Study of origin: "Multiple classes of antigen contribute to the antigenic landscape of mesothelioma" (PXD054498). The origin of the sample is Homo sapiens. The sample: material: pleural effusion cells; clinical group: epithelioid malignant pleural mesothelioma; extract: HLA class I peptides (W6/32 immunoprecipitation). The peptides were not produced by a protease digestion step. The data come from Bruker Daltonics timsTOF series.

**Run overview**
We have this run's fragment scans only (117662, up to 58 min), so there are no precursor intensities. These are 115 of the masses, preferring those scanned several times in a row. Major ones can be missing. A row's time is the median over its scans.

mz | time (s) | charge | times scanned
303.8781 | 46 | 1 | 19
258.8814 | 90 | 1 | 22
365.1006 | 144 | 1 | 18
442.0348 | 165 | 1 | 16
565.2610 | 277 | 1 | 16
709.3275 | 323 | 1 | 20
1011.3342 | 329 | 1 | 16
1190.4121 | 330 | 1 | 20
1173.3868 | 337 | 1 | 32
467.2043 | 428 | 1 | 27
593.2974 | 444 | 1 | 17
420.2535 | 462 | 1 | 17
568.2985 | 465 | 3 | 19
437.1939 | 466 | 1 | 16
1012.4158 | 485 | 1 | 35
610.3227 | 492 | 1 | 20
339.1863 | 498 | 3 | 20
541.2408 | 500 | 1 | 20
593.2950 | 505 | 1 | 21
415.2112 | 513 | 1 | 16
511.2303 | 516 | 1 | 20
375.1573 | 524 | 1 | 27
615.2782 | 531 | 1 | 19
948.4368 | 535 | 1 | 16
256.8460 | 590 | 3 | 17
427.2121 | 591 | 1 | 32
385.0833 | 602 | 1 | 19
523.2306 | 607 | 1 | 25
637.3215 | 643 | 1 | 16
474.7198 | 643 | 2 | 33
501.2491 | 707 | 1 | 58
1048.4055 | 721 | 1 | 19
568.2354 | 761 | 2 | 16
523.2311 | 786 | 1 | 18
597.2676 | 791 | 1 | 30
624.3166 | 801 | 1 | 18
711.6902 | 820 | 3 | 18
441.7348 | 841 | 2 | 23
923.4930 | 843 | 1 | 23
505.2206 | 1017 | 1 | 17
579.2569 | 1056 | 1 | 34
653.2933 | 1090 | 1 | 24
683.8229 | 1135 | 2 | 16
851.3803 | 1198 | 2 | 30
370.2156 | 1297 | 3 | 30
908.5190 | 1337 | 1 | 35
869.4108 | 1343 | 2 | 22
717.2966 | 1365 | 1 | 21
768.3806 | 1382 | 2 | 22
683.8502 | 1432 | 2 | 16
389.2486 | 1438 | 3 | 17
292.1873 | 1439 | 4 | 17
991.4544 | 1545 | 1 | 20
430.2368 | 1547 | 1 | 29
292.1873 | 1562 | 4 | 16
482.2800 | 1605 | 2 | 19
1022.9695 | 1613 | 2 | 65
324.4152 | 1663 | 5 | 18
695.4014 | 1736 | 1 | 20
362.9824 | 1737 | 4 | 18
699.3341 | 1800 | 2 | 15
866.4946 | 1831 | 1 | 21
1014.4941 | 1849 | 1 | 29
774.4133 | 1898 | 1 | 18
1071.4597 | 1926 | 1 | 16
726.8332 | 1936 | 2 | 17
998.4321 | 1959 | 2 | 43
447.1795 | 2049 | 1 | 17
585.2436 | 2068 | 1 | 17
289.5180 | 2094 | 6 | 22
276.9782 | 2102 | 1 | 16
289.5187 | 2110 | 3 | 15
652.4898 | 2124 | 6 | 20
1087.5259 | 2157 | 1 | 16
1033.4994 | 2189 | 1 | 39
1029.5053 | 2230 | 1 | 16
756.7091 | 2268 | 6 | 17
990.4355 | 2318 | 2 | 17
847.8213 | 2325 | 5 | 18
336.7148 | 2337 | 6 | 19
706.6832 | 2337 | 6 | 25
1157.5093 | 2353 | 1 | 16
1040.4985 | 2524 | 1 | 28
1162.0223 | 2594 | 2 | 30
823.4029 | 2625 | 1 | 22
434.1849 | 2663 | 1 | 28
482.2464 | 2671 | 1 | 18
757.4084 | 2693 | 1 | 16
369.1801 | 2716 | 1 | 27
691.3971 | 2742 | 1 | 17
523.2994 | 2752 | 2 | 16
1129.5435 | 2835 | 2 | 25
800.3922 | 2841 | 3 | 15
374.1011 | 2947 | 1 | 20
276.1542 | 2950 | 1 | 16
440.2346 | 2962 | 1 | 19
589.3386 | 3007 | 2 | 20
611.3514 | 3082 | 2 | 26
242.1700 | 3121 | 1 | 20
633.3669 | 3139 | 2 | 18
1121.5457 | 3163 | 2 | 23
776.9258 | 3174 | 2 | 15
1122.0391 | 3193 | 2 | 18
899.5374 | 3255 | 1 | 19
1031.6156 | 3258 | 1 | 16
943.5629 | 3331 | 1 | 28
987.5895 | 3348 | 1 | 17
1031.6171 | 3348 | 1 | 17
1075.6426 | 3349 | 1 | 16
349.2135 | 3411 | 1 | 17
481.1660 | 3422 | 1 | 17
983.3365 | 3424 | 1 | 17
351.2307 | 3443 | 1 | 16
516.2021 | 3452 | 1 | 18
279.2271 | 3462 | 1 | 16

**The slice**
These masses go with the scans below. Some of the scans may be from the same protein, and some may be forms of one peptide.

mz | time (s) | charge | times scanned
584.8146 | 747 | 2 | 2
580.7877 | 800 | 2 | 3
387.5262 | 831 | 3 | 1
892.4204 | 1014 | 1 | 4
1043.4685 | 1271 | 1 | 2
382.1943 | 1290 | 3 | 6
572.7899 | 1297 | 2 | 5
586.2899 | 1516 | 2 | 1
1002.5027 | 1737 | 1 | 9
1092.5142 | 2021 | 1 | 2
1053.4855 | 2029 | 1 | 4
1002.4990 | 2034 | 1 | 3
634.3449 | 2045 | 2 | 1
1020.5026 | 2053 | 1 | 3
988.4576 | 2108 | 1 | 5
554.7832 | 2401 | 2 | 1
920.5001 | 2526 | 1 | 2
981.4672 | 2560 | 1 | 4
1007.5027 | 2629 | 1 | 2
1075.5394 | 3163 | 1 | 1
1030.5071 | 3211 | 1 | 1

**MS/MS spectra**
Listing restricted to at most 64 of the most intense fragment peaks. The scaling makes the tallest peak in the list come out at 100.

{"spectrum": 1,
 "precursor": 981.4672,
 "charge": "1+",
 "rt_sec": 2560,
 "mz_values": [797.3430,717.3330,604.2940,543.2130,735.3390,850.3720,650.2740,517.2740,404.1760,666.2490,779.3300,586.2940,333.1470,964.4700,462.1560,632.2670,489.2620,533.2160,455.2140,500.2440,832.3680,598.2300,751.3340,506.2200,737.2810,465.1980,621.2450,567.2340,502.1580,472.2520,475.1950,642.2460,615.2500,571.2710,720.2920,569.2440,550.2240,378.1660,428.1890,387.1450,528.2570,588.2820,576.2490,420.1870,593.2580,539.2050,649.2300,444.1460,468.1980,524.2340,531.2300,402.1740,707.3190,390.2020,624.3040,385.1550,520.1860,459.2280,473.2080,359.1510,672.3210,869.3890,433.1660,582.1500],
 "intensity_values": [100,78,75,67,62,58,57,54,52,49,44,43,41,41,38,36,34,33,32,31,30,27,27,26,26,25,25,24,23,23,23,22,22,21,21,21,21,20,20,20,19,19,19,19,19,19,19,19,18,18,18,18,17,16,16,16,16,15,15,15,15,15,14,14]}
Assignment: IAFGQSMDL 0.98
Source protein: Mitogen-activated protein kinase kinase kinase 2 (MAP3K2, Q9Y2U5)
Assigned peaks: 333.15 -> int. FGQ, 378.17 -> y3, 420.19 -> int. FGQS, 462.16 -> int. QSMD, 465.20 -> y4, 500.24 -> b5-NH3, 517.27 -> b5, 586.29 -> b6-H2O, 593.26 -> y5, 604.29 -> b6, 632.27 -> y6-H2O, 650.27 -> y6, 717.33 -> b7-H2O, 735.34 -> b7, 779.33 -> y7-H2O, 797.34 -> y7, 832.37 -> b8-H2O, 850.37 -> b8

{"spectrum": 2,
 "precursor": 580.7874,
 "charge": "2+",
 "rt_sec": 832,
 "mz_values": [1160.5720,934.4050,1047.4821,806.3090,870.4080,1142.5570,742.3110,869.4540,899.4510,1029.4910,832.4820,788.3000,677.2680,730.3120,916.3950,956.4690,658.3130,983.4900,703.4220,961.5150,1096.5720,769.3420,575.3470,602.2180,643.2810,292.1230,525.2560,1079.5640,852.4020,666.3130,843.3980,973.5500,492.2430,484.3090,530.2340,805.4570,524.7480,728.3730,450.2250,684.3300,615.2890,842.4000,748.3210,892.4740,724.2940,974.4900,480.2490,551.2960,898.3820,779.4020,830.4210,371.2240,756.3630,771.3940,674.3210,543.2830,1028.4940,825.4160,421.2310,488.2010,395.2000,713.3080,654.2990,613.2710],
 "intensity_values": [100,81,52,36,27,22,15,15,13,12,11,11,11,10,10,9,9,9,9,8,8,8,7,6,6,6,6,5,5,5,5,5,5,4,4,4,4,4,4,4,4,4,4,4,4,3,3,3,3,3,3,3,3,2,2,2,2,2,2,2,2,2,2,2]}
Assignment: ILKEM(ox)THSW 0.99
Source protein: AF4/FMR2 family member 4 (AFF4, Q9UHB7) (or a close relative)
Assigned peaks: 292.12 -> y2, 371.22 -> int. LKE, 484.31 -> b4, 530.23 -> y4, 613.27 -> y5-CH4SO, 677.27 -> y5, 742.31 -> y6-CH4SO, 788.30 -> y6-H2O, 805.46 -> b7-CH4SO, 806.31 -> y6, 869.45 -> b7, 870.41 -> y7-CH4SO, 892.47 -> b8-CH4SO, 916.40 -> y7-H2O, 934.41 -> y7, 956.47 -> b8, 983.49 -> y8-CH4SO, 1029.49 -> y8-H2O, 1047.48 -> y8, 1160.57 -> precursor

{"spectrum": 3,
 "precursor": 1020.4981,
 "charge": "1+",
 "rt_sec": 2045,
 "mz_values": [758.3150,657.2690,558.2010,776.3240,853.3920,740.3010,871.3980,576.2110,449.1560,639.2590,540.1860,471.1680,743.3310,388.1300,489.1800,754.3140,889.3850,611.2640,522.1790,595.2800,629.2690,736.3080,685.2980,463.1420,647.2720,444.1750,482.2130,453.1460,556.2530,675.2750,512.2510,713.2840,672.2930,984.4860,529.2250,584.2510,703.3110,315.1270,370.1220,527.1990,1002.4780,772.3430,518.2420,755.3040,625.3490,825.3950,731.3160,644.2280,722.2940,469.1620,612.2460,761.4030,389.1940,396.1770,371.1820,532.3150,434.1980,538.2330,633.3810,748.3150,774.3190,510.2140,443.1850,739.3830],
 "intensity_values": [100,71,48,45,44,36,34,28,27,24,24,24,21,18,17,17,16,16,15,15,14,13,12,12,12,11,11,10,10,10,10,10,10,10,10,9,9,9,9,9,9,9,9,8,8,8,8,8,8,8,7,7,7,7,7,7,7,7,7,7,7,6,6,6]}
Assignment: EEETSVTIL 0.99
Source protein: Sperm surface protein Sp17 (SPA17, Q15506)
Assigned peaks: 388.13 -> b3, 389.19 -> int. TSVT, 471.17 -> b4-H2O, 489.18 -> b4, 532.32 -> y5, 558.20 -> b5-H2O, 576.21 -> b5, 633.38 -> y6, 647.27 -> a6, 657.27 -> b6-H2O, 675.28 -> b6, 758.32 -> b7-H2O, 776.32 -> b7, 871.40 -> b8-H2O, 889.39 -> b8, 1002.48 -> precursor-H2O

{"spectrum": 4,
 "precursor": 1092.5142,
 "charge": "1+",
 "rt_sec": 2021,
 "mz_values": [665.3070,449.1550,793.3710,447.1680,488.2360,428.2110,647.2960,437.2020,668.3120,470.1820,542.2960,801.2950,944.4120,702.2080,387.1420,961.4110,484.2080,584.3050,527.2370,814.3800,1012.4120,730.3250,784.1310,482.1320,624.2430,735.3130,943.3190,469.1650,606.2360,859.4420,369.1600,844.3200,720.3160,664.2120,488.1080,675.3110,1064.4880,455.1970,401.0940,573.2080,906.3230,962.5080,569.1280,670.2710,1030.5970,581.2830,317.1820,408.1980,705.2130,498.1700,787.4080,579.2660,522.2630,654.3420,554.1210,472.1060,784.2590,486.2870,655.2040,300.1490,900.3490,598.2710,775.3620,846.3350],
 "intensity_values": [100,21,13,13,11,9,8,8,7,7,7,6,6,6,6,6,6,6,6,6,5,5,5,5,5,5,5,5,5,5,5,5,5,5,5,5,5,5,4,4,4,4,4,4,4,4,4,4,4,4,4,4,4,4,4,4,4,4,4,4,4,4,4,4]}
Assignment: AEVQPSDSFL 0.90
Source protein: NFX1-type zinc finger-containing protein 1 (ZNFX1, Q9P2E3)
Assigned peaks: 300.15 -> b3, 387.14 -> int. PSDS, 428.21 -> b4, 647.30 -> y6-H2O, 665.31 -> y6, 775.36 -> y7-H2O, 793.37 -> y7, 814.38 -> b8, 944.41 -> b9-NH3, 961.41 -> b9

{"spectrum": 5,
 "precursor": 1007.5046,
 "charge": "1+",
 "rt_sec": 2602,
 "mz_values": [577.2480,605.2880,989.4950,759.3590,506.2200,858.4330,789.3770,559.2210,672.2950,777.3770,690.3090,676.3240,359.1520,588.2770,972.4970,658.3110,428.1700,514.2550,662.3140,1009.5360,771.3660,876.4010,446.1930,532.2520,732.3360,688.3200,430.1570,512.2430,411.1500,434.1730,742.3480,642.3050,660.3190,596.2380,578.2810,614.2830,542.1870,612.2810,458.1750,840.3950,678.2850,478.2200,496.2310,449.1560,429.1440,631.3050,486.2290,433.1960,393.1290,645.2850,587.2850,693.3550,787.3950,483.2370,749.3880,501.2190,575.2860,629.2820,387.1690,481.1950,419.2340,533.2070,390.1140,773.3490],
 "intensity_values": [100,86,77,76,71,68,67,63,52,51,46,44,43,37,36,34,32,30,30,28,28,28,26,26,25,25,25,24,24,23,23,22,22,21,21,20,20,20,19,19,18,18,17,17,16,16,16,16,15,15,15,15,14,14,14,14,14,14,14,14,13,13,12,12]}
Assignment: QETSMLVSL 0.95
Source protein: NFX1-type zinc finger-containing protein 1 (ZNFX1, Q9P2E3)
Assigned peaks: 359.15 -> b3, 428.17 -> b4-H2O, 429.14 -> b4-NH3, 446.19 -> b4, 559.22 -> b5-H2O, 577.25 -> b5, 662.31 -> a6, 672.30 -> b6-H2O, 690.31 -> b6, 771.37 -> b7-H2O, 789.38 -> b7, 858.43 -> b8-H2O, 876.40 -> b8, 989.50 -> precursor-H2O

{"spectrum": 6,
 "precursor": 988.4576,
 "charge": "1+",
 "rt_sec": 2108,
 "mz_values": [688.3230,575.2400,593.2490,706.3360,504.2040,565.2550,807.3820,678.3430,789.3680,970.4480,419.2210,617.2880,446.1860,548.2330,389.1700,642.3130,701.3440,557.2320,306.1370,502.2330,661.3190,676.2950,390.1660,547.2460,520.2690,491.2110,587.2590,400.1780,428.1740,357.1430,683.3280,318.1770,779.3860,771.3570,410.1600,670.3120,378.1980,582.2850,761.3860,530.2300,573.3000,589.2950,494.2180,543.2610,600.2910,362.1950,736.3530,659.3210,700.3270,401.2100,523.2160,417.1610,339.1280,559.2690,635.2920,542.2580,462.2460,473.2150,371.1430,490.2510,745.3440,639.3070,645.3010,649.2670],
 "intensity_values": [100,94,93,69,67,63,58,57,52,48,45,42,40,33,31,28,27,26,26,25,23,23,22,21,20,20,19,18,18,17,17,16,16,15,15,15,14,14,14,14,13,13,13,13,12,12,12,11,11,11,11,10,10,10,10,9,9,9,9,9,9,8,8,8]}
Assignment: ASETGFLTY 0.99
Source protein: WD repeat-containing protein 46 (WDR46, O15213)
Assigned peaks: 306.14 -> int. TGF, 318.18 -> int. GFL, 371.14 -> b4-H2O, 378.20 -> y3-H2O, 389.17 -> b4, 419.22 -> int. TGFL, 428.17 -> b5-H2O, 446.19 -> b5, 565.26 -> a6, 575.24 -> b6-H2O, 582.29 -> y5-H2O, 593.25 -> b6, 600.29 -> y5, 678.34 -> a7, 683.33 -> y6-H2O, 688.32 -> b7-H2O, 701.34 -> y6, 706.34 -> b7, 779.39 -> a8, 789.37 -> b8-H2O, 807.38 -> b8, 970.45 -> precursor-H2O

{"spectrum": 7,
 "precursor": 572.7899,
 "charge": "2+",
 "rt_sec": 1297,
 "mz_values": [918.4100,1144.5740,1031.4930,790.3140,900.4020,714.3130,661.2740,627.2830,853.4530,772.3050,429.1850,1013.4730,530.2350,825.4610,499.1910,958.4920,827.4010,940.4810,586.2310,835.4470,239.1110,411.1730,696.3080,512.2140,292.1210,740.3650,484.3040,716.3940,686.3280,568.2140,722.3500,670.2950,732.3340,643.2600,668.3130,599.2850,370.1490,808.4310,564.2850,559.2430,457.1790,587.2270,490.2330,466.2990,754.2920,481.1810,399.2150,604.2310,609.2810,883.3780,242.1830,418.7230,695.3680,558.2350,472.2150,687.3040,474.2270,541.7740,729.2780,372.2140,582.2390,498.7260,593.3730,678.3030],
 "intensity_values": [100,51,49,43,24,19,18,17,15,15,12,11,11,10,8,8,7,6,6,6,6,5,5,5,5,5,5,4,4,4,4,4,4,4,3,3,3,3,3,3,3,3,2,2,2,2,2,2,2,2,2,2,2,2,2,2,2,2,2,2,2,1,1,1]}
Against scan 2, this peptide measures about 16.00 Da lighter. The peaks in common include scan 2's b4, y2 and y4. Shifted by that mass: that scan's b7 to 853.45, b8 to 940.48, y5 to 661.27, y6 to 790.31, y7 to 918.41.
Assignment: ILKEMTHSW 0.99
Source protein: AF4/FMR2 family member 4 (AFF4, Q9UHB7) (or a close relative)
Assigned peaks: 239.11 -> int. TH, 242.18 -> int. LK, 292.12 -> y2, 370.15 -> int. MTH, 411.17 -> y3-H2O, 418.72 -> b7-NH3(2+), 429.19 -> y3, 457.18 -> int. MTHS, 466.30 -> b4-H2O, 484.30 -> b4, 490.23 -> int. KEMT, 499.19 -> int. EMTH, 512.21 -> y4-H2O, 530.24 -> y4, 564.29 -> precursor-NH3(2+), 643.26 -> y5-H2O, 661.27 -> y5, 716.39 -> b6, 772.31 -> y6-H2O, 790.31 -> y6, 825.46 -> a7, 835.45 -> b7-H2O, 853.45 -> b7, 900.40 -> y7-H2O, 918.41 -> y7, 940.48 -> b8, 1013.47 -> y8-H2O, 1031.49 -> y8, 1144.57 -> precursor

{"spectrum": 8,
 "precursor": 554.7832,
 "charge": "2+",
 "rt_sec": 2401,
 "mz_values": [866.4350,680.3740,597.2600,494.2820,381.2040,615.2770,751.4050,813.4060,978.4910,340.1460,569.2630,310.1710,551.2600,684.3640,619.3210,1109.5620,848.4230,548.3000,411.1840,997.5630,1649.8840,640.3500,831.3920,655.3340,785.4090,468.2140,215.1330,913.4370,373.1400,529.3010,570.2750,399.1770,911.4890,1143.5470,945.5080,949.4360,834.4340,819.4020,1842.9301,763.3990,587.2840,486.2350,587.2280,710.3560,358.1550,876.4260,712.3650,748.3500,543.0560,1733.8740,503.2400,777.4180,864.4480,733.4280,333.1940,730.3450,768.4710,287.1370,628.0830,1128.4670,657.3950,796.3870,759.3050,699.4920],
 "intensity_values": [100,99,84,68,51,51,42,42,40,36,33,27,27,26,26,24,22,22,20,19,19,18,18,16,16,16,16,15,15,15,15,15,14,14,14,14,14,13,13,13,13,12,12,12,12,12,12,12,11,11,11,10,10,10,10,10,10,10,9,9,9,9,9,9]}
Assignment: ELDAWLAKY 0.99
Source protein: UPF0696 protein C11orf68 (C11orf68, Q9H3H3)
Assigned peaks: 215.13 -> a2, 310.17 -> y2, 340.15 -> b3-H2O, 358.16 -> b3, 373.14 -> int. DAW, 381.20 -> y3, 411.18 -> b4-H2O, 486.24 -> int. LDAW, 494.28 -> y4, 597.26 -> b5-H2O, 615.28 -> b5, 680.37 -> y5, 710.36 -> b6-H2O, 751.41 -> y6, 848.42 -> y7-H2O, 866.44 -> y7

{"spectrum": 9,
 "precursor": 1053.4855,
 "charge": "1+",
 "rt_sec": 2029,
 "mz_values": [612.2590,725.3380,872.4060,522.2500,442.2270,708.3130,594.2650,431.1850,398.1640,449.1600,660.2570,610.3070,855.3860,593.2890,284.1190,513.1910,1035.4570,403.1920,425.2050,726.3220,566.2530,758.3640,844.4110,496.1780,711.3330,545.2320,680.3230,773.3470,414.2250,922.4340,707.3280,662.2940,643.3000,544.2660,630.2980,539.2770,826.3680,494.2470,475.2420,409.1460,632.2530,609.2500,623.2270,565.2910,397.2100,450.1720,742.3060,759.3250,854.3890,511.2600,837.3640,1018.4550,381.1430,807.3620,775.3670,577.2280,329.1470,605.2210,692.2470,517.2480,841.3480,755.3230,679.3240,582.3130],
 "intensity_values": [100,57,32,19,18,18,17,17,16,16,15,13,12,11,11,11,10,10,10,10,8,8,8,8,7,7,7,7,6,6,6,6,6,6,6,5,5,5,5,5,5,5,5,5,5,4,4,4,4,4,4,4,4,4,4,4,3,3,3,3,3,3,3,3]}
Assignment: IVDNPADFY 0.99
Source protein: Deoxynucleotidyltransferase terminal-interacting protein 2 (DNTTIP2, Q5QJE6)
Assigned peaks: 284.12 -> int. PAD, 329.15 -> y2, 398.16 -> int. DNPA, 414.23 -> a4, 425.21 -> b4-NH3, 431.19 -> int. PADF, 442.23 -> b4, 522.25 -> b5-NH3, 539.28 -> b5, 582.31 -> a6, 593.29 -> b6-NH3, 610.31 -> b6, 612.26 -> y5, 707.33 -> b7-H2O, 708.31 -> b7-NH3, 725.34 -> b7, 844.41 -> a8, 854.39 -> b8-H2O, 855.39 -> b8-NH3, 872.41 -> b8, 1035.46 -> precursor-H2O

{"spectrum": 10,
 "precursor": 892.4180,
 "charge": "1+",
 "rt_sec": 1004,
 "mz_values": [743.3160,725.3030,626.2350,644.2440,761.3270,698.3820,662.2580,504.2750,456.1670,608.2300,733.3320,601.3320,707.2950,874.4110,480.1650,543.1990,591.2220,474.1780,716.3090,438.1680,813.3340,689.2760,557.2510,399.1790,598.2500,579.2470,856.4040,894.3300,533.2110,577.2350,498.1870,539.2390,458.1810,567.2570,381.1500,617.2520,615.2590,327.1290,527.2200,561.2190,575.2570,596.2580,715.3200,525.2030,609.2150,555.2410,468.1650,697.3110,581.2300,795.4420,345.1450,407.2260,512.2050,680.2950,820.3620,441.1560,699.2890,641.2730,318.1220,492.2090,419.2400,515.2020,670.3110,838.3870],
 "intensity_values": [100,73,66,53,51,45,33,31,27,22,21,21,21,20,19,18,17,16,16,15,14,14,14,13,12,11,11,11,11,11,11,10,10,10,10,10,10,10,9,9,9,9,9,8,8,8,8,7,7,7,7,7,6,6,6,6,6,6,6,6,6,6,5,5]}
Assignment: GEGTESTVI 0.95
Source protein: Translationally-controlled tumor protein (TPT1, P13693)
Assigned peaks: 318.12 -> int. TES, 327.13 -> b4-H2O, 345.15 -> b4, 419.24 -> y4, 456.17 -> b5-H2O, 474.18 -> b5, 533.21 -> a6, 543.20 -> b6-H2O, 561.22 -> b6, 644.24 -> b7-H2O, 662.26 -> b7, 733.33 -> a8, 743.32 -> b8-H2O, 761.33 -> b8, 874.41 -> precursor-H2O

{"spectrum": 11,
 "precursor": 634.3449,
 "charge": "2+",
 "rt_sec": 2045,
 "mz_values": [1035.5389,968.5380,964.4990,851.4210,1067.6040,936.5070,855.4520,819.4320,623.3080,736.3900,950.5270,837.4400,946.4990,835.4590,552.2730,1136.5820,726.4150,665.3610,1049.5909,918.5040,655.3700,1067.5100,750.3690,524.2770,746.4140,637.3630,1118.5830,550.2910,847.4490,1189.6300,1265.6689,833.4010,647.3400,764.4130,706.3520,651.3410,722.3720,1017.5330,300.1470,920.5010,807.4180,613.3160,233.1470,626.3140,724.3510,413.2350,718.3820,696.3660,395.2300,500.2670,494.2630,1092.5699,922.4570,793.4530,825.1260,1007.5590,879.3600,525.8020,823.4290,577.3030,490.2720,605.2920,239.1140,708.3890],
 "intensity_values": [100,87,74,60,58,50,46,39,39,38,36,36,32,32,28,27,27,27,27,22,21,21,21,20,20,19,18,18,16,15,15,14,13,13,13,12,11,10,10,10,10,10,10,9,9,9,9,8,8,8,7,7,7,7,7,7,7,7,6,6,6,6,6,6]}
Assignment: AEVLEAHTIATL 0.99
Source protein: NFX1-type zinc finger-containing protein 1 (ZNFX1, Q9P2E3)
Assigned peaks: 233.15 -> y2, 239.11 -> int. HT, 300.15 -> b3, 395.23 -> b4-H2O, 413.24 -> b4, 524.28 -> b5-H2O, 613.32 -> b6, 637.36 -> y6-H2O, 655.37 -> y6, 708.39 -> y7-H2O, 722.37 -> a7, 726.42 -> y7, 750.37 -> b7, 823.43 -> a8, 833.40 -> b8-H2O, 837.44 -> y8-H2O, 851.42 -> b8, 855.45 -> y8, 936.51 -> a9, 946.50 -> b9-H2O, 950.53 -> y9-H2O, 964.50 -> b9, 968.54 -> y9, 1017.53 -> b10-H2O, 1035.54 -> b10, 1049.59 -> y10-H2O, 1067.60 -> y10, 1118.58 -> b11-H2O, 1136.58 -> b11

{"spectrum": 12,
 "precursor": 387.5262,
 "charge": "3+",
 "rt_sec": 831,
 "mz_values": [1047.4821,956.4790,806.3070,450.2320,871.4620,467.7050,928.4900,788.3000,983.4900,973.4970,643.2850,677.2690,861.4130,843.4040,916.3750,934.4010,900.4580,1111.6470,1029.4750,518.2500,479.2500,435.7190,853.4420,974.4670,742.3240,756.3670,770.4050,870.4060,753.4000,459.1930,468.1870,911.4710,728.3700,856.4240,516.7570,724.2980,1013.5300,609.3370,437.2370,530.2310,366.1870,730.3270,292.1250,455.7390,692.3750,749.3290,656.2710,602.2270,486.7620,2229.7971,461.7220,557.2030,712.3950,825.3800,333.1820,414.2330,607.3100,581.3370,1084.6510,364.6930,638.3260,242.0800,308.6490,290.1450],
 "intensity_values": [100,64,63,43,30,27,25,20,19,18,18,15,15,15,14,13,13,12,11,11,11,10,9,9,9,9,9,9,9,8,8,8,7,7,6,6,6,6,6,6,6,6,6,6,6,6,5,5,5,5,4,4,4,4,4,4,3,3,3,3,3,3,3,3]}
Same neutral mass as scan 2, at another charge and at about the same time. The peaks in common include scan 2's b8, y2, y4, y5, y6, y7 and y8.
Assignment: ILKEM(ox)THSW 0.99
Source protein: AF4/FMR2 family member 4 (AFF4, Q9UHB7) (or a close relative)
Assigned peaks: 292.13 -> y2, 459.19 -> y7-NH3(2+), 467.71 -> y7(2+), 530.23 -> y4, 677.27 -> y5, 788.30 -> y6-H2O, 806.31 -> y6, 870.41 -> y7-CH4SO, 928.49 -> a8, 934.40 -> y7, 956.48 -> b8, 983.49 -> y8-CH4SO, 1029.48 -> y8-H2O, 1047.48 -> y8

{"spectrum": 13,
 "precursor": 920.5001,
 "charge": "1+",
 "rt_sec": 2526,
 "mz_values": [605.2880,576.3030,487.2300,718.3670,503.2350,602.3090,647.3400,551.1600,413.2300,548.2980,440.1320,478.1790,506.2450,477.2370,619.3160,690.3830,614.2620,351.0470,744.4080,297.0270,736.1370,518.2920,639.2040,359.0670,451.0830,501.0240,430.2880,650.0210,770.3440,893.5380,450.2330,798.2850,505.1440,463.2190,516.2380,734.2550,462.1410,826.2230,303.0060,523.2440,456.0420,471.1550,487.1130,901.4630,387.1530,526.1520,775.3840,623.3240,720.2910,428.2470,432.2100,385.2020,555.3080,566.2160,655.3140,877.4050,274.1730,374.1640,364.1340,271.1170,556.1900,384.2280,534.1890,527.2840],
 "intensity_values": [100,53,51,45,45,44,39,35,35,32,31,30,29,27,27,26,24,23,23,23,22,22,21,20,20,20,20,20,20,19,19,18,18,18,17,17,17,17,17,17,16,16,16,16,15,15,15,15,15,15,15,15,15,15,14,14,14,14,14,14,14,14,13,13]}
Assignment: AEIYVAAAL 0.90
Source protein: Sterol regulatory element-binding protein 1 (SREBF1, P36956)
Assigned peaks: 274.17 -> y3, 477.24 -> b4, 576.30 -> b5, 647.34 -> b6, 690.38 -> a7, 718.37 -> b7

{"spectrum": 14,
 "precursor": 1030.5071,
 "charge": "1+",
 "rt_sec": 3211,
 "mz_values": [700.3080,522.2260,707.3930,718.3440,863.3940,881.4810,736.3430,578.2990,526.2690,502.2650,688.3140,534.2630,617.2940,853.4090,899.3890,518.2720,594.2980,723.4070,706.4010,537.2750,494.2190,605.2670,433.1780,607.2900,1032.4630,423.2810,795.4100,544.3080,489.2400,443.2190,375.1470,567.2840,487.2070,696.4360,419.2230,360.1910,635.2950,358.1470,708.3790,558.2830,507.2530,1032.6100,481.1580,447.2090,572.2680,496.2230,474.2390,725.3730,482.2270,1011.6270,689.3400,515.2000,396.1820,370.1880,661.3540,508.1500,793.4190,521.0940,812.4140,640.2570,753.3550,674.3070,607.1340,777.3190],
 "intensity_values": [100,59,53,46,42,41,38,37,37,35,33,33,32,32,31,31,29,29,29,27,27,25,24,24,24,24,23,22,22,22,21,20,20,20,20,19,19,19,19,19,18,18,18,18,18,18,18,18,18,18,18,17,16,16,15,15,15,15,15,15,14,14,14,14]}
Assignment: SETGFLTYL 0.99
Source protein: WD repeat-containing protein 46 (WDR46, O15213)
Assigned peaks: 375.15 -> b4, 617.29 -> b6-H2O, 635.30 -> b6, 718.34 -> b7-H2O, 736.34 -> b7

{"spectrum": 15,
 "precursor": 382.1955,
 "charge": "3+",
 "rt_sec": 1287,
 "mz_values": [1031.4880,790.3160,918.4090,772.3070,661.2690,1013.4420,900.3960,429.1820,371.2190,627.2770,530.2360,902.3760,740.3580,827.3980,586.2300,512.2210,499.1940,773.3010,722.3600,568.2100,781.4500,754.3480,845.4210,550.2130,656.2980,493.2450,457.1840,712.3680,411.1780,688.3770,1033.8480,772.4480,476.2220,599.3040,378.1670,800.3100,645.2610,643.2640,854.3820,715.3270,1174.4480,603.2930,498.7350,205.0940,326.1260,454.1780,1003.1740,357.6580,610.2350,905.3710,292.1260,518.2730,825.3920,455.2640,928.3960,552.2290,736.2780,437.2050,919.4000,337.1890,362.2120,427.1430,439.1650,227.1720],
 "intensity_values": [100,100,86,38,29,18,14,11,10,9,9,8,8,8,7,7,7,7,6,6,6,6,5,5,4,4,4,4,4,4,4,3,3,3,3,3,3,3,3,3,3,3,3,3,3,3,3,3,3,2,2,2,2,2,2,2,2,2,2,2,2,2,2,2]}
Same neutral mass as scan 7, in a different charge state and at about the same time. Recurring here: that scan's y2, y3, y4, y5, y6, y7 and y8.
Assignment: ILKEMTHSW 0.99
Source protein: AF4/FMR2 family member 4 (AFF4, Q9UHB7) (or a close relative)
Assigned peaks: 205.09 -> y1, 227.17 -> b2, 292.13 -> y2, 371.22 -> int. LKE, 411.18 -> y3-H2O, 429.18 -> y3, 457.18 -> int. MTHS, 499.19 -> int. EMTH, 512.22 -> y4-H2O, 530.24 -> y4, 643.26 -> y5-H2O, 661.27 -> y5, 772.31 -> y6-H2O, 773.30 -> y6-H2O iso1, 790.32 -> y6, 900.40 -> y7-H2O, 918.41 -> y7, 919.40 -> y7 iso1, 1031.49 -> y8

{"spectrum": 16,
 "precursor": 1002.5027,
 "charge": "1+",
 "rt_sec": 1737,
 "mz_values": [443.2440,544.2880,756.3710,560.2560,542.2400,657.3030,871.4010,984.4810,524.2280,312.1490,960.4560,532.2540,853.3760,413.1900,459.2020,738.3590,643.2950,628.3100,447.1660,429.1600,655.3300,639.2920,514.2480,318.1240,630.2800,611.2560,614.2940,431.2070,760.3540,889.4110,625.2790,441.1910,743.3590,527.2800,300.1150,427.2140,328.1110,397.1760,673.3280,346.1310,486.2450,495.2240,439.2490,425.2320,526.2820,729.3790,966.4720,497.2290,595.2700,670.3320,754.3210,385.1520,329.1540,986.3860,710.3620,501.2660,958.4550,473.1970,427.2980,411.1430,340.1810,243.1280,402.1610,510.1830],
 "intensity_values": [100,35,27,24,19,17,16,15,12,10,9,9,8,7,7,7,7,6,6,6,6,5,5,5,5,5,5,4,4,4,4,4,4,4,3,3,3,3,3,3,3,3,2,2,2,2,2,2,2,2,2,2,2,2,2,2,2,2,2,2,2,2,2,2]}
Assignment: IESETPVDL 0.90
Source protein: AF4/FMR2 family member 4 (AFF4, Q9UHB7)
Assigned peaks: 243.13 -> b2, 300.12 -> int. SET-H2O, 312.15 -> int. PVD, 318.12 -> int. SET, 425.23 -> y4-H2O, 427.21 -> int. ETPV, 431.21 -> a4, 441.19 -> b4-H2O, 443.24 -> y4, 447.17 -> int. ESET, 459.20 -> b4, 526.28 -> y5-H2O, 532.25 -> a5, 542.24 -> b5-H2O, 544.29 -> y5, 560.26 -> b5, 639.29 -> b6-H2O, 655.33 -> y6-H2O, 657.30 -> b6, 673.33 -> y6, 738.36 -> b7-H2O, 756.37 -> b7, 760.35 -> y7, 853.38 -> b8-H2O, 871.40 -> b8, 889.41 -> y8, 984.48 -> precursor-H2O

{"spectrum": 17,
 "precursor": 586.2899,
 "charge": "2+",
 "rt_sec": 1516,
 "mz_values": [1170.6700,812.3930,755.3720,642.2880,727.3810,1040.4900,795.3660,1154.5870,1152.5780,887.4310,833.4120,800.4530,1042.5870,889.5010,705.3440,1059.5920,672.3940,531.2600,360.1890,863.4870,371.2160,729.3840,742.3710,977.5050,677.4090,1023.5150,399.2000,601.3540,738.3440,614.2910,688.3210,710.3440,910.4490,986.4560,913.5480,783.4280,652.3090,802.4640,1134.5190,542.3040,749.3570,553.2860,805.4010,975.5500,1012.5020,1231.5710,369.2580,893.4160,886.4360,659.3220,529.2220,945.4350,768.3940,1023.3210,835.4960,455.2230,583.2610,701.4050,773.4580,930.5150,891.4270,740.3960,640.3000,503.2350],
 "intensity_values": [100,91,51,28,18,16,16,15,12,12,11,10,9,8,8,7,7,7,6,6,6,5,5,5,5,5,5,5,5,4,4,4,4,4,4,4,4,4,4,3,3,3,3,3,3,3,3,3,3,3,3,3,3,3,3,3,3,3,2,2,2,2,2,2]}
Assignment: RENNQIGPML 0.99
Source protein: NFX1-type zinc finger-containing protein 1 (ZNFX1, Q9P2E3)
Assigned peaks: 360.19 -> y3, 399.20 -> y4-H2O, 455.22 -> b8(2+), 614.29 -> a5, 642.29 -> b5, 727.38 -> a6, 738.34 -> b6-NH3, 755.37 -> b6, 795.37 -> b7-NH3, 812.39 -> b7, 886.44 -> y8, 891.43 -> b8-H2O, 1012.50 -> a9, 1040.49 -> b9

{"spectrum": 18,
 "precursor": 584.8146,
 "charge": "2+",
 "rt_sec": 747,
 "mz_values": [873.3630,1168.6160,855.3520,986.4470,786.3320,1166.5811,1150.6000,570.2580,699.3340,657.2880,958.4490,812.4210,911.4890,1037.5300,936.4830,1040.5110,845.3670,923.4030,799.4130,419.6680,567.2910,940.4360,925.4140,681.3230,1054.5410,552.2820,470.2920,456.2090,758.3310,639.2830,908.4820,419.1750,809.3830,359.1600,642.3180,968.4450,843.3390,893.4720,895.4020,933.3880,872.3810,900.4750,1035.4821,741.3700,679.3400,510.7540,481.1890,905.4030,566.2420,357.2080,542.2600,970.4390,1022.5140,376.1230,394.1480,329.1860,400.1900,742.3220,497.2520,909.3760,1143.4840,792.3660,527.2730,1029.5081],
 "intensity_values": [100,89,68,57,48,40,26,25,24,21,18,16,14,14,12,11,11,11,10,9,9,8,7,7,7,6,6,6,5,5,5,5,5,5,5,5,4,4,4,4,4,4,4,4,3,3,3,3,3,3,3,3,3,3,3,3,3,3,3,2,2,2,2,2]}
Assignment: KEVIGGTNHTL 0.99
Source protein: NFX1-type zinc finger-containing protein 1 (ZNFX1, Q9P2E3)
Assigned peaks: 357.21 -> b3, 470.29 -> b4, 510.75 -> b10-NH3(2+), 642.32 -> y6, 681.32 -> y7-H2O, 699.33 -> y7, 799.41 -> b8, 812.42 -> y8, 893.47 -> y9-H2O, 908.48 -> a9, 911.49 -> y9, 936.48 -> b9, 1022.51 -> y10-H2O, 1037.53 -> b10, 1040.51 -> y10, 1168.62 -> precursor

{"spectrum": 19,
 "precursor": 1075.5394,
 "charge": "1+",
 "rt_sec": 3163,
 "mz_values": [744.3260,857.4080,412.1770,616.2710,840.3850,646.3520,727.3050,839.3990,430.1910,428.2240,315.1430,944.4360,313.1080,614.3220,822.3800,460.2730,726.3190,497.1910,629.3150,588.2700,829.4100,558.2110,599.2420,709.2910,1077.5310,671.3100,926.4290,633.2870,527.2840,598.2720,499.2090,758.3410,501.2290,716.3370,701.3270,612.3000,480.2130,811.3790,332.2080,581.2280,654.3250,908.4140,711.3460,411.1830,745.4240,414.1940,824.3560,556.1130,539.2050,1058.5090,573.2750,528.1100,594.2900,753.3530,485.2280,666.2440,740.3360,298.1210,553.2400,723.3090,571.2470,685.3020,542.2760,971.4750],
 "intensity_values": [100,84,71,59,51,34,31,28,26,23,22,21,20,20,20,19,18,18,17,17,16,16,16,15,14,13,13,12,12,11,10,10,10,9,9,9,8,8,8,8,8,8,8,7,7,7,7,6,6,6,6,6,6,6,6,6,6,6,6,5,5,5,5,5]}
Assignment: NESVWQISL 0.99
Source protein: NFX1-type zinc finger-containing protein 1 (ZNFX1, Q9P2E3)
Assigned peaks: 315.14 -> int. WQ, 412.18 -> b4-H2O, 428.22 -> int. WQI, 430.19 -> b4, 460.27 -> y4, 588.27 -> a5, 599.24 -> b5-NH3, 616.27 -> b5, 646.35 -> y5, 716.34 -> a6, 726.32 -> b6-H2O, 727.31 -> b6-NH3, 744.33 -> b6, 745.42 -> y6, 829.41 -> a7, 839.40 -> b7-H2O, 840.39 -> b7-NH3, 857.41 -> b7, 926.43 -> b8-H2O, 944.44 -> b8, 1058.51 -> precursor-NH3

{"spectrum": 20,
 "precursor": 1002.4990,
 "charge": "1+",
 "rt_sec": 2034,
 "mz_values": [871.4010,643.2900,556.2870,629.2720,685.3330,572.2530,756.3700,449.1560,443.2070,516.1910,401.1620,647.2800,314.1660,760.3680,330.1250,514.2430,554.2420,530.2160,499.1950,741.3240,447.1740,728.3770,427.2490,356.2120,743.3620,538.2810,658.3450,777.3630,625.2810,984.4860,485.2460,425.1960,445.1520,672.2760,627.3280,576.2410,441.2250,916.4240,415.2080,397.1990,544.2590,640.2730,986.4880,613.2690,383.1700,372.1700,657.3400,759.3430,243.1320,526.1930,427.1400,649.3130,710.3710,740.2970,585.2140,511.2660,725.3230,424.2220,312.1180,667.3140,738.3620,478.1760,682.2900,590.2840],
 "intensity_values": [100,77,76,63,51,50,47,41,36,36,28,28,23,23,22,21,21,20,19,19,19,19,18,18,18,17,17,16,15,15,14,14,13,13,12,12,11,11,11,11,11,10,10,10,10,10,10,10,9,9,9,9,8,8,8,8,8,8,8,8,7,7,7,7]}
Assignment: IEIAEEADL 0.98
Source protein: NFX1-type zinc finger-containing protein 1 (ZNFX1, Q9P2E3)
Assigned peaks: 243.13 -> b2, 312.12 -> int. AEE-H2O, 314.17 -> int. EIA, 330.13 -> int. AEE, 356.21 -> b3, 401.16 -> int. AEEA, 427.25 -> b4, 443.21 -> int. EIAE, 445.15 -> int. EEAD, 538.28 -> b5-H2O, 556.29 -> b5, 576.24 -> y5, 629.27 -> y6-H2O, 647.28 -> y6, 657.34 -> a6, 667.31 -> b6-H2O, 685.33 -> b6, 728.38 -> a7, 738.36 -> b7-H2O, 756.37 -> b7, 760.37 -> y7, 871.40 -> b8, 984.49 -> precursor-H2O

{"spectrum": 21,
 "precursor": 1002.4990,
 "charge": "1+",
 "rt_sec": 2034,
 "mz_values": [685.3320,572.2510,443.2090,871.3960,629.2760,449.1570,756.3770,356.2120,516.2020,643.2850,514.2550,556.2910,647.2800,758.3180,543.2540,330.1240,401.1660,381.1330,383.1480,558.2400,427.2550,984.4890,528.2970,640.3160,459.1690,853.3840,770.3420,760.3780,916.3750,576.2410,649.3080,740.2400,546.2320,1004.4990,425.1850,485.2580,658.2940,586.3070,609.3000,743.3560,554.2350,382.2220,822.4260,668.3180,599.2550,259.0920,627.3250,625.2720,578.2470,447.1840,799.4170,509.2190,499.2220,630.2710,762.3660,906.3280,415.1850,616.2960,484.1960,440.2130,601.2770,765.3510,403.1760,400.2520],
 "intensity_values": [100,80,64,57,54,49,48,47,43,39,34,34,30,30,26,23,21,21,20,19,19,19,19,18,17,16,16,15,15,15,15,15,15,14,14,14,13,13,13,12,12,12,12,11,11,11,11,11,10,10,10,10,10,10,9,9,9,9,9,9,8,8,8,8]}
Same precursor as scan 20 and at about the same time. Recurring here: scan 20's b4, b5, b6, b7, b8, y5, y6 and y7.
Assignment: IEIAEEADL 0.95
Source protein: NFX1-type zinc finger-containing protein 1 (ZNFX1, Q9P2E3)
Assigned peaks: 330.12 -> int. AEE, 356.21 -> b3, 401.17 -> int. AEEA, 427.26 -> b4, 443.21 -> int. EIAE, 528.30 -> a5, 556.29 -> b5, 558.24 -> y5-H2O, 576.24 -> y5, 629.28 -> y6-H2O, 630.27 -> y6-H2O iso1, 647.28 -> y6, 685.33 -> b6, 756.38 -> b7, 760.38 -> y7, 853.38 -> b8-H2O, 871.40 -> b8, 984.49 -> precursor-H2O

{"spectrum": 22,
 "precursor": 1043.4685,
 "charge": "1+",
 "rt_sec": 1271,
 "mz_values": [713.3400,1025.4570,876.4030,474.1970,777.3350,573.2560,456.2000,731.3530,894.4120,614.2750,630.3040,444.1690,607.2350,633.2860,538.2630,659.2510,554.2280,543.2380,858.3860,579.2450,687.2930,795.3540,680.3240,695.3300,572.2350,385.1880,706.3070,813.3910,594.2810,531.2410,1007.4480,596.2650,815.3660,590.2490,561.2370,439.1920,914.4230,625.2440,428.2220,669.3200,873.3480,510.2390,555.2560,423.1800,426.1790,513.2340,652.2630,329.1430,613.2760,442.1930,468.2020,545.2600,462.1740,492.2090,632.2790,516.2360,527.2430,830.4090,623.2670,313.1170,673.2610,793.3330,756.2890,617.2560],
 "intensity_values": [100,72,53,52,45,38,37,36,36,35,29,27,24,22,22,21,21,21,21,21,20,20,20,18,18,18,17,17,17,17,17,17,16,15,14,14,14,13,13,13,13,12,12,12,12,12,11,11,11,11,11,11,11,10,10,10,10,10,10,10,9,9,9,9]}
Assignment: VAVDSTGTYM 0.99
Source protein: WD repeat-containing protein 46 (WDR46, O15213)
Assigned peaks: 313.12 -> y2, 423.18 -> int. TGTY, 554.23 -> y5-H2O, 572.24 -> y5, 630.30 -> b7, 659.25 -> y6, 713.34 -> b8-H2O, 731.35 -> b8, 756.29 -> y7-H2O, 873.35 -> y8, 876.40 -> b9-H2O, 894.41 -> b9, 1025.46 -> precursor-H2O

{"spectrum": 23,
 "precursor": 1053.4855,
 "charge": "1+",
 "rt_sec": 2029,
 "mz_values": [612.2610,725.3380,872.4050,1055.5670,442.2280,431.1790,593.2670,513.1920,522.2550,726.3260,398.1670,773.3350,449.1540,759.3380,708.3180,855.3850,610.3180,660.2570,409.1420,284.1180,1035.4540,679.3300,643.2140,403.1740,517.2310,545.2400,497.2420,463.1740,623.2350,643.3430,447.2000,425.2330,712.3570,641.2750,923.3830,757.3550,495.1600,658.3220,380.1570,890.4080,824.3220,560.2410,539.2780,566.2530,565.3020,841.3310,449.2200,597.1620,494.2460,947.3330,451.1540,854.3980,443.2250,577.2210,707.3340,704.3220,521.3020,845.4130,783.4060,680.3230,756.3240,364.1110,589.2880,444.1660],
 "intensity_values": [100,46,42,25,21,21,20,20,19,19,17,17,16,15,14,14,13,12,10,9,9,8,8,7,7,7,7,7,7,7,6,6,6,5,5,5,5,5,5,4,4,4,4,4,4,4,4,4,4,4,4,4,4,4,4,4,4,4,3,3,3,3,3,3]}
The same precursor as scan 9 and at about the same time. Shared peaks include that scan's b4, b5, b6, b7, b8 and y5.
Assignment: IVDNPADFY 0.99
Source protein: Deoxynucleotidyltransferase terminal-interacting protein 2 (DNTTIP2, Q5QJE6)
Assigned peaks: 284.12 -> int. PAD, 398.17 -> int. DNPA, 442.23 -> b4, 443.23 -> b4 iso1, 444.17 -> y3, 522.26 -> b5-NH3, 539.28 -> b5, 610.32 -> b6, 612.26 -> y5, 707.33 -> b7-H2O, 708.32 -> b7-NH3, 725.34 -> b7, 841.33 -> y7, 854.40 -> b8-H2O, 855.39 -> b8-NH3, 872.41 -> b8, 923.38 -> y8-NH3, 1035.45 -> precursor-H2O

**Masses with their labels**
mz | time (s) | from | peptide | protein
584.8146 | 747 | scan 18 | KEVIGGTNHTL | ZNFX1
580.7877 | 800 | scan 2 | ILKEM(ox)THSW | AFF4 (or a close relative)
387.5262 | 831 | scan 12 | ILKEM(ox)THSW | AFF4 (or a close relative)
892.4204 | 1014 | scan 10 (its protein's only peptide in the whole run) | GEGTESTVI | TPT1 (rests on one peptide)
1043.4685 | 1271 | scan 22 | VAVDSTGTYM | WDR46
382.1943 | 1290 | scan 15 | ILKEMTHSW | AFF4 (or a close relative)
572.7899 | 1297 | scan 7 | ILKEMTHSW | AFF4 (or a close relative)
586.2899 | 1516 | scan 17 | RENNQIGPML | ZNFX1
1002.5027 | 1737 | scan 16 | IESETPVDL | AFF4
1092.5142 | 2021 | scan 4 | AEVQPSDSFL | ZNFX1
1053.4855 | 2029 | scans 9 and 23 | IVDNPADFY | DNTTIP2
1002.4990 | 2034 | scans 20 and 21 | IEIAEEADL | ZNFX1
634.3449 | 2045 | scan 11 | AEVLEAHTIATL | ZNFX1
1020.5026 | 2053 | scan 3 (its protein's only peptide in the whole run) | EEETSVTIL | SPA17 (rests on one peptide)
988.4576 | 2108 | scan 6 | ASETGFLTY | WDR46
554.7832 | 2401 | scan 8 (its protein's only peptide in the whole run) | ELDAWLAKY | C11orf68 (rests on one peptide)
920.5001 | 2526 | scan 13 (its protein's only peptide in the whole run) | AEIYVAAAL | SREBF1 (rests on one peptide)
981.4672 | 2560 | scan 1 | IAFGQSMDL | MAP3K2
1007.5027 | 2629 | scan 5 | QETSMLVSL | ZNFX1
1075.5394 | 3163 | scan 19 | NESVWQISL | ZNFX1
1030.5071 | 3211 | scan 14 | SETGFLTYL | WDR46

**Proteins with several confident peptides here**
- Scans 2, 7, 12, 15 and 16: 2 peptides of AF4/FMR2 family member 4 (AFF4, Q9UHB7). These scans cover residues 319-327 and 584-592 of its 1163 residues. 1 of the peptides could also come from a close relative.
- Scans 4, 5, 11, 17, 18, 19, 20 and 21: 7 peptides of NFX1-type zinc finger-containing protein 1 (ZNFX1, Q9P2E3). These scans cover residues 264-272, 495-504, 639-647, 823-831, 1009-1020, 1251-1260 and 1873-1883 of its 1918 residues.
- Scans 6, 14 and 22: 3 peptides of WD repeat-containing protein 46 (WDR46, O15213). These scans cover residues 293-302 and 365-374 of its 610 residues.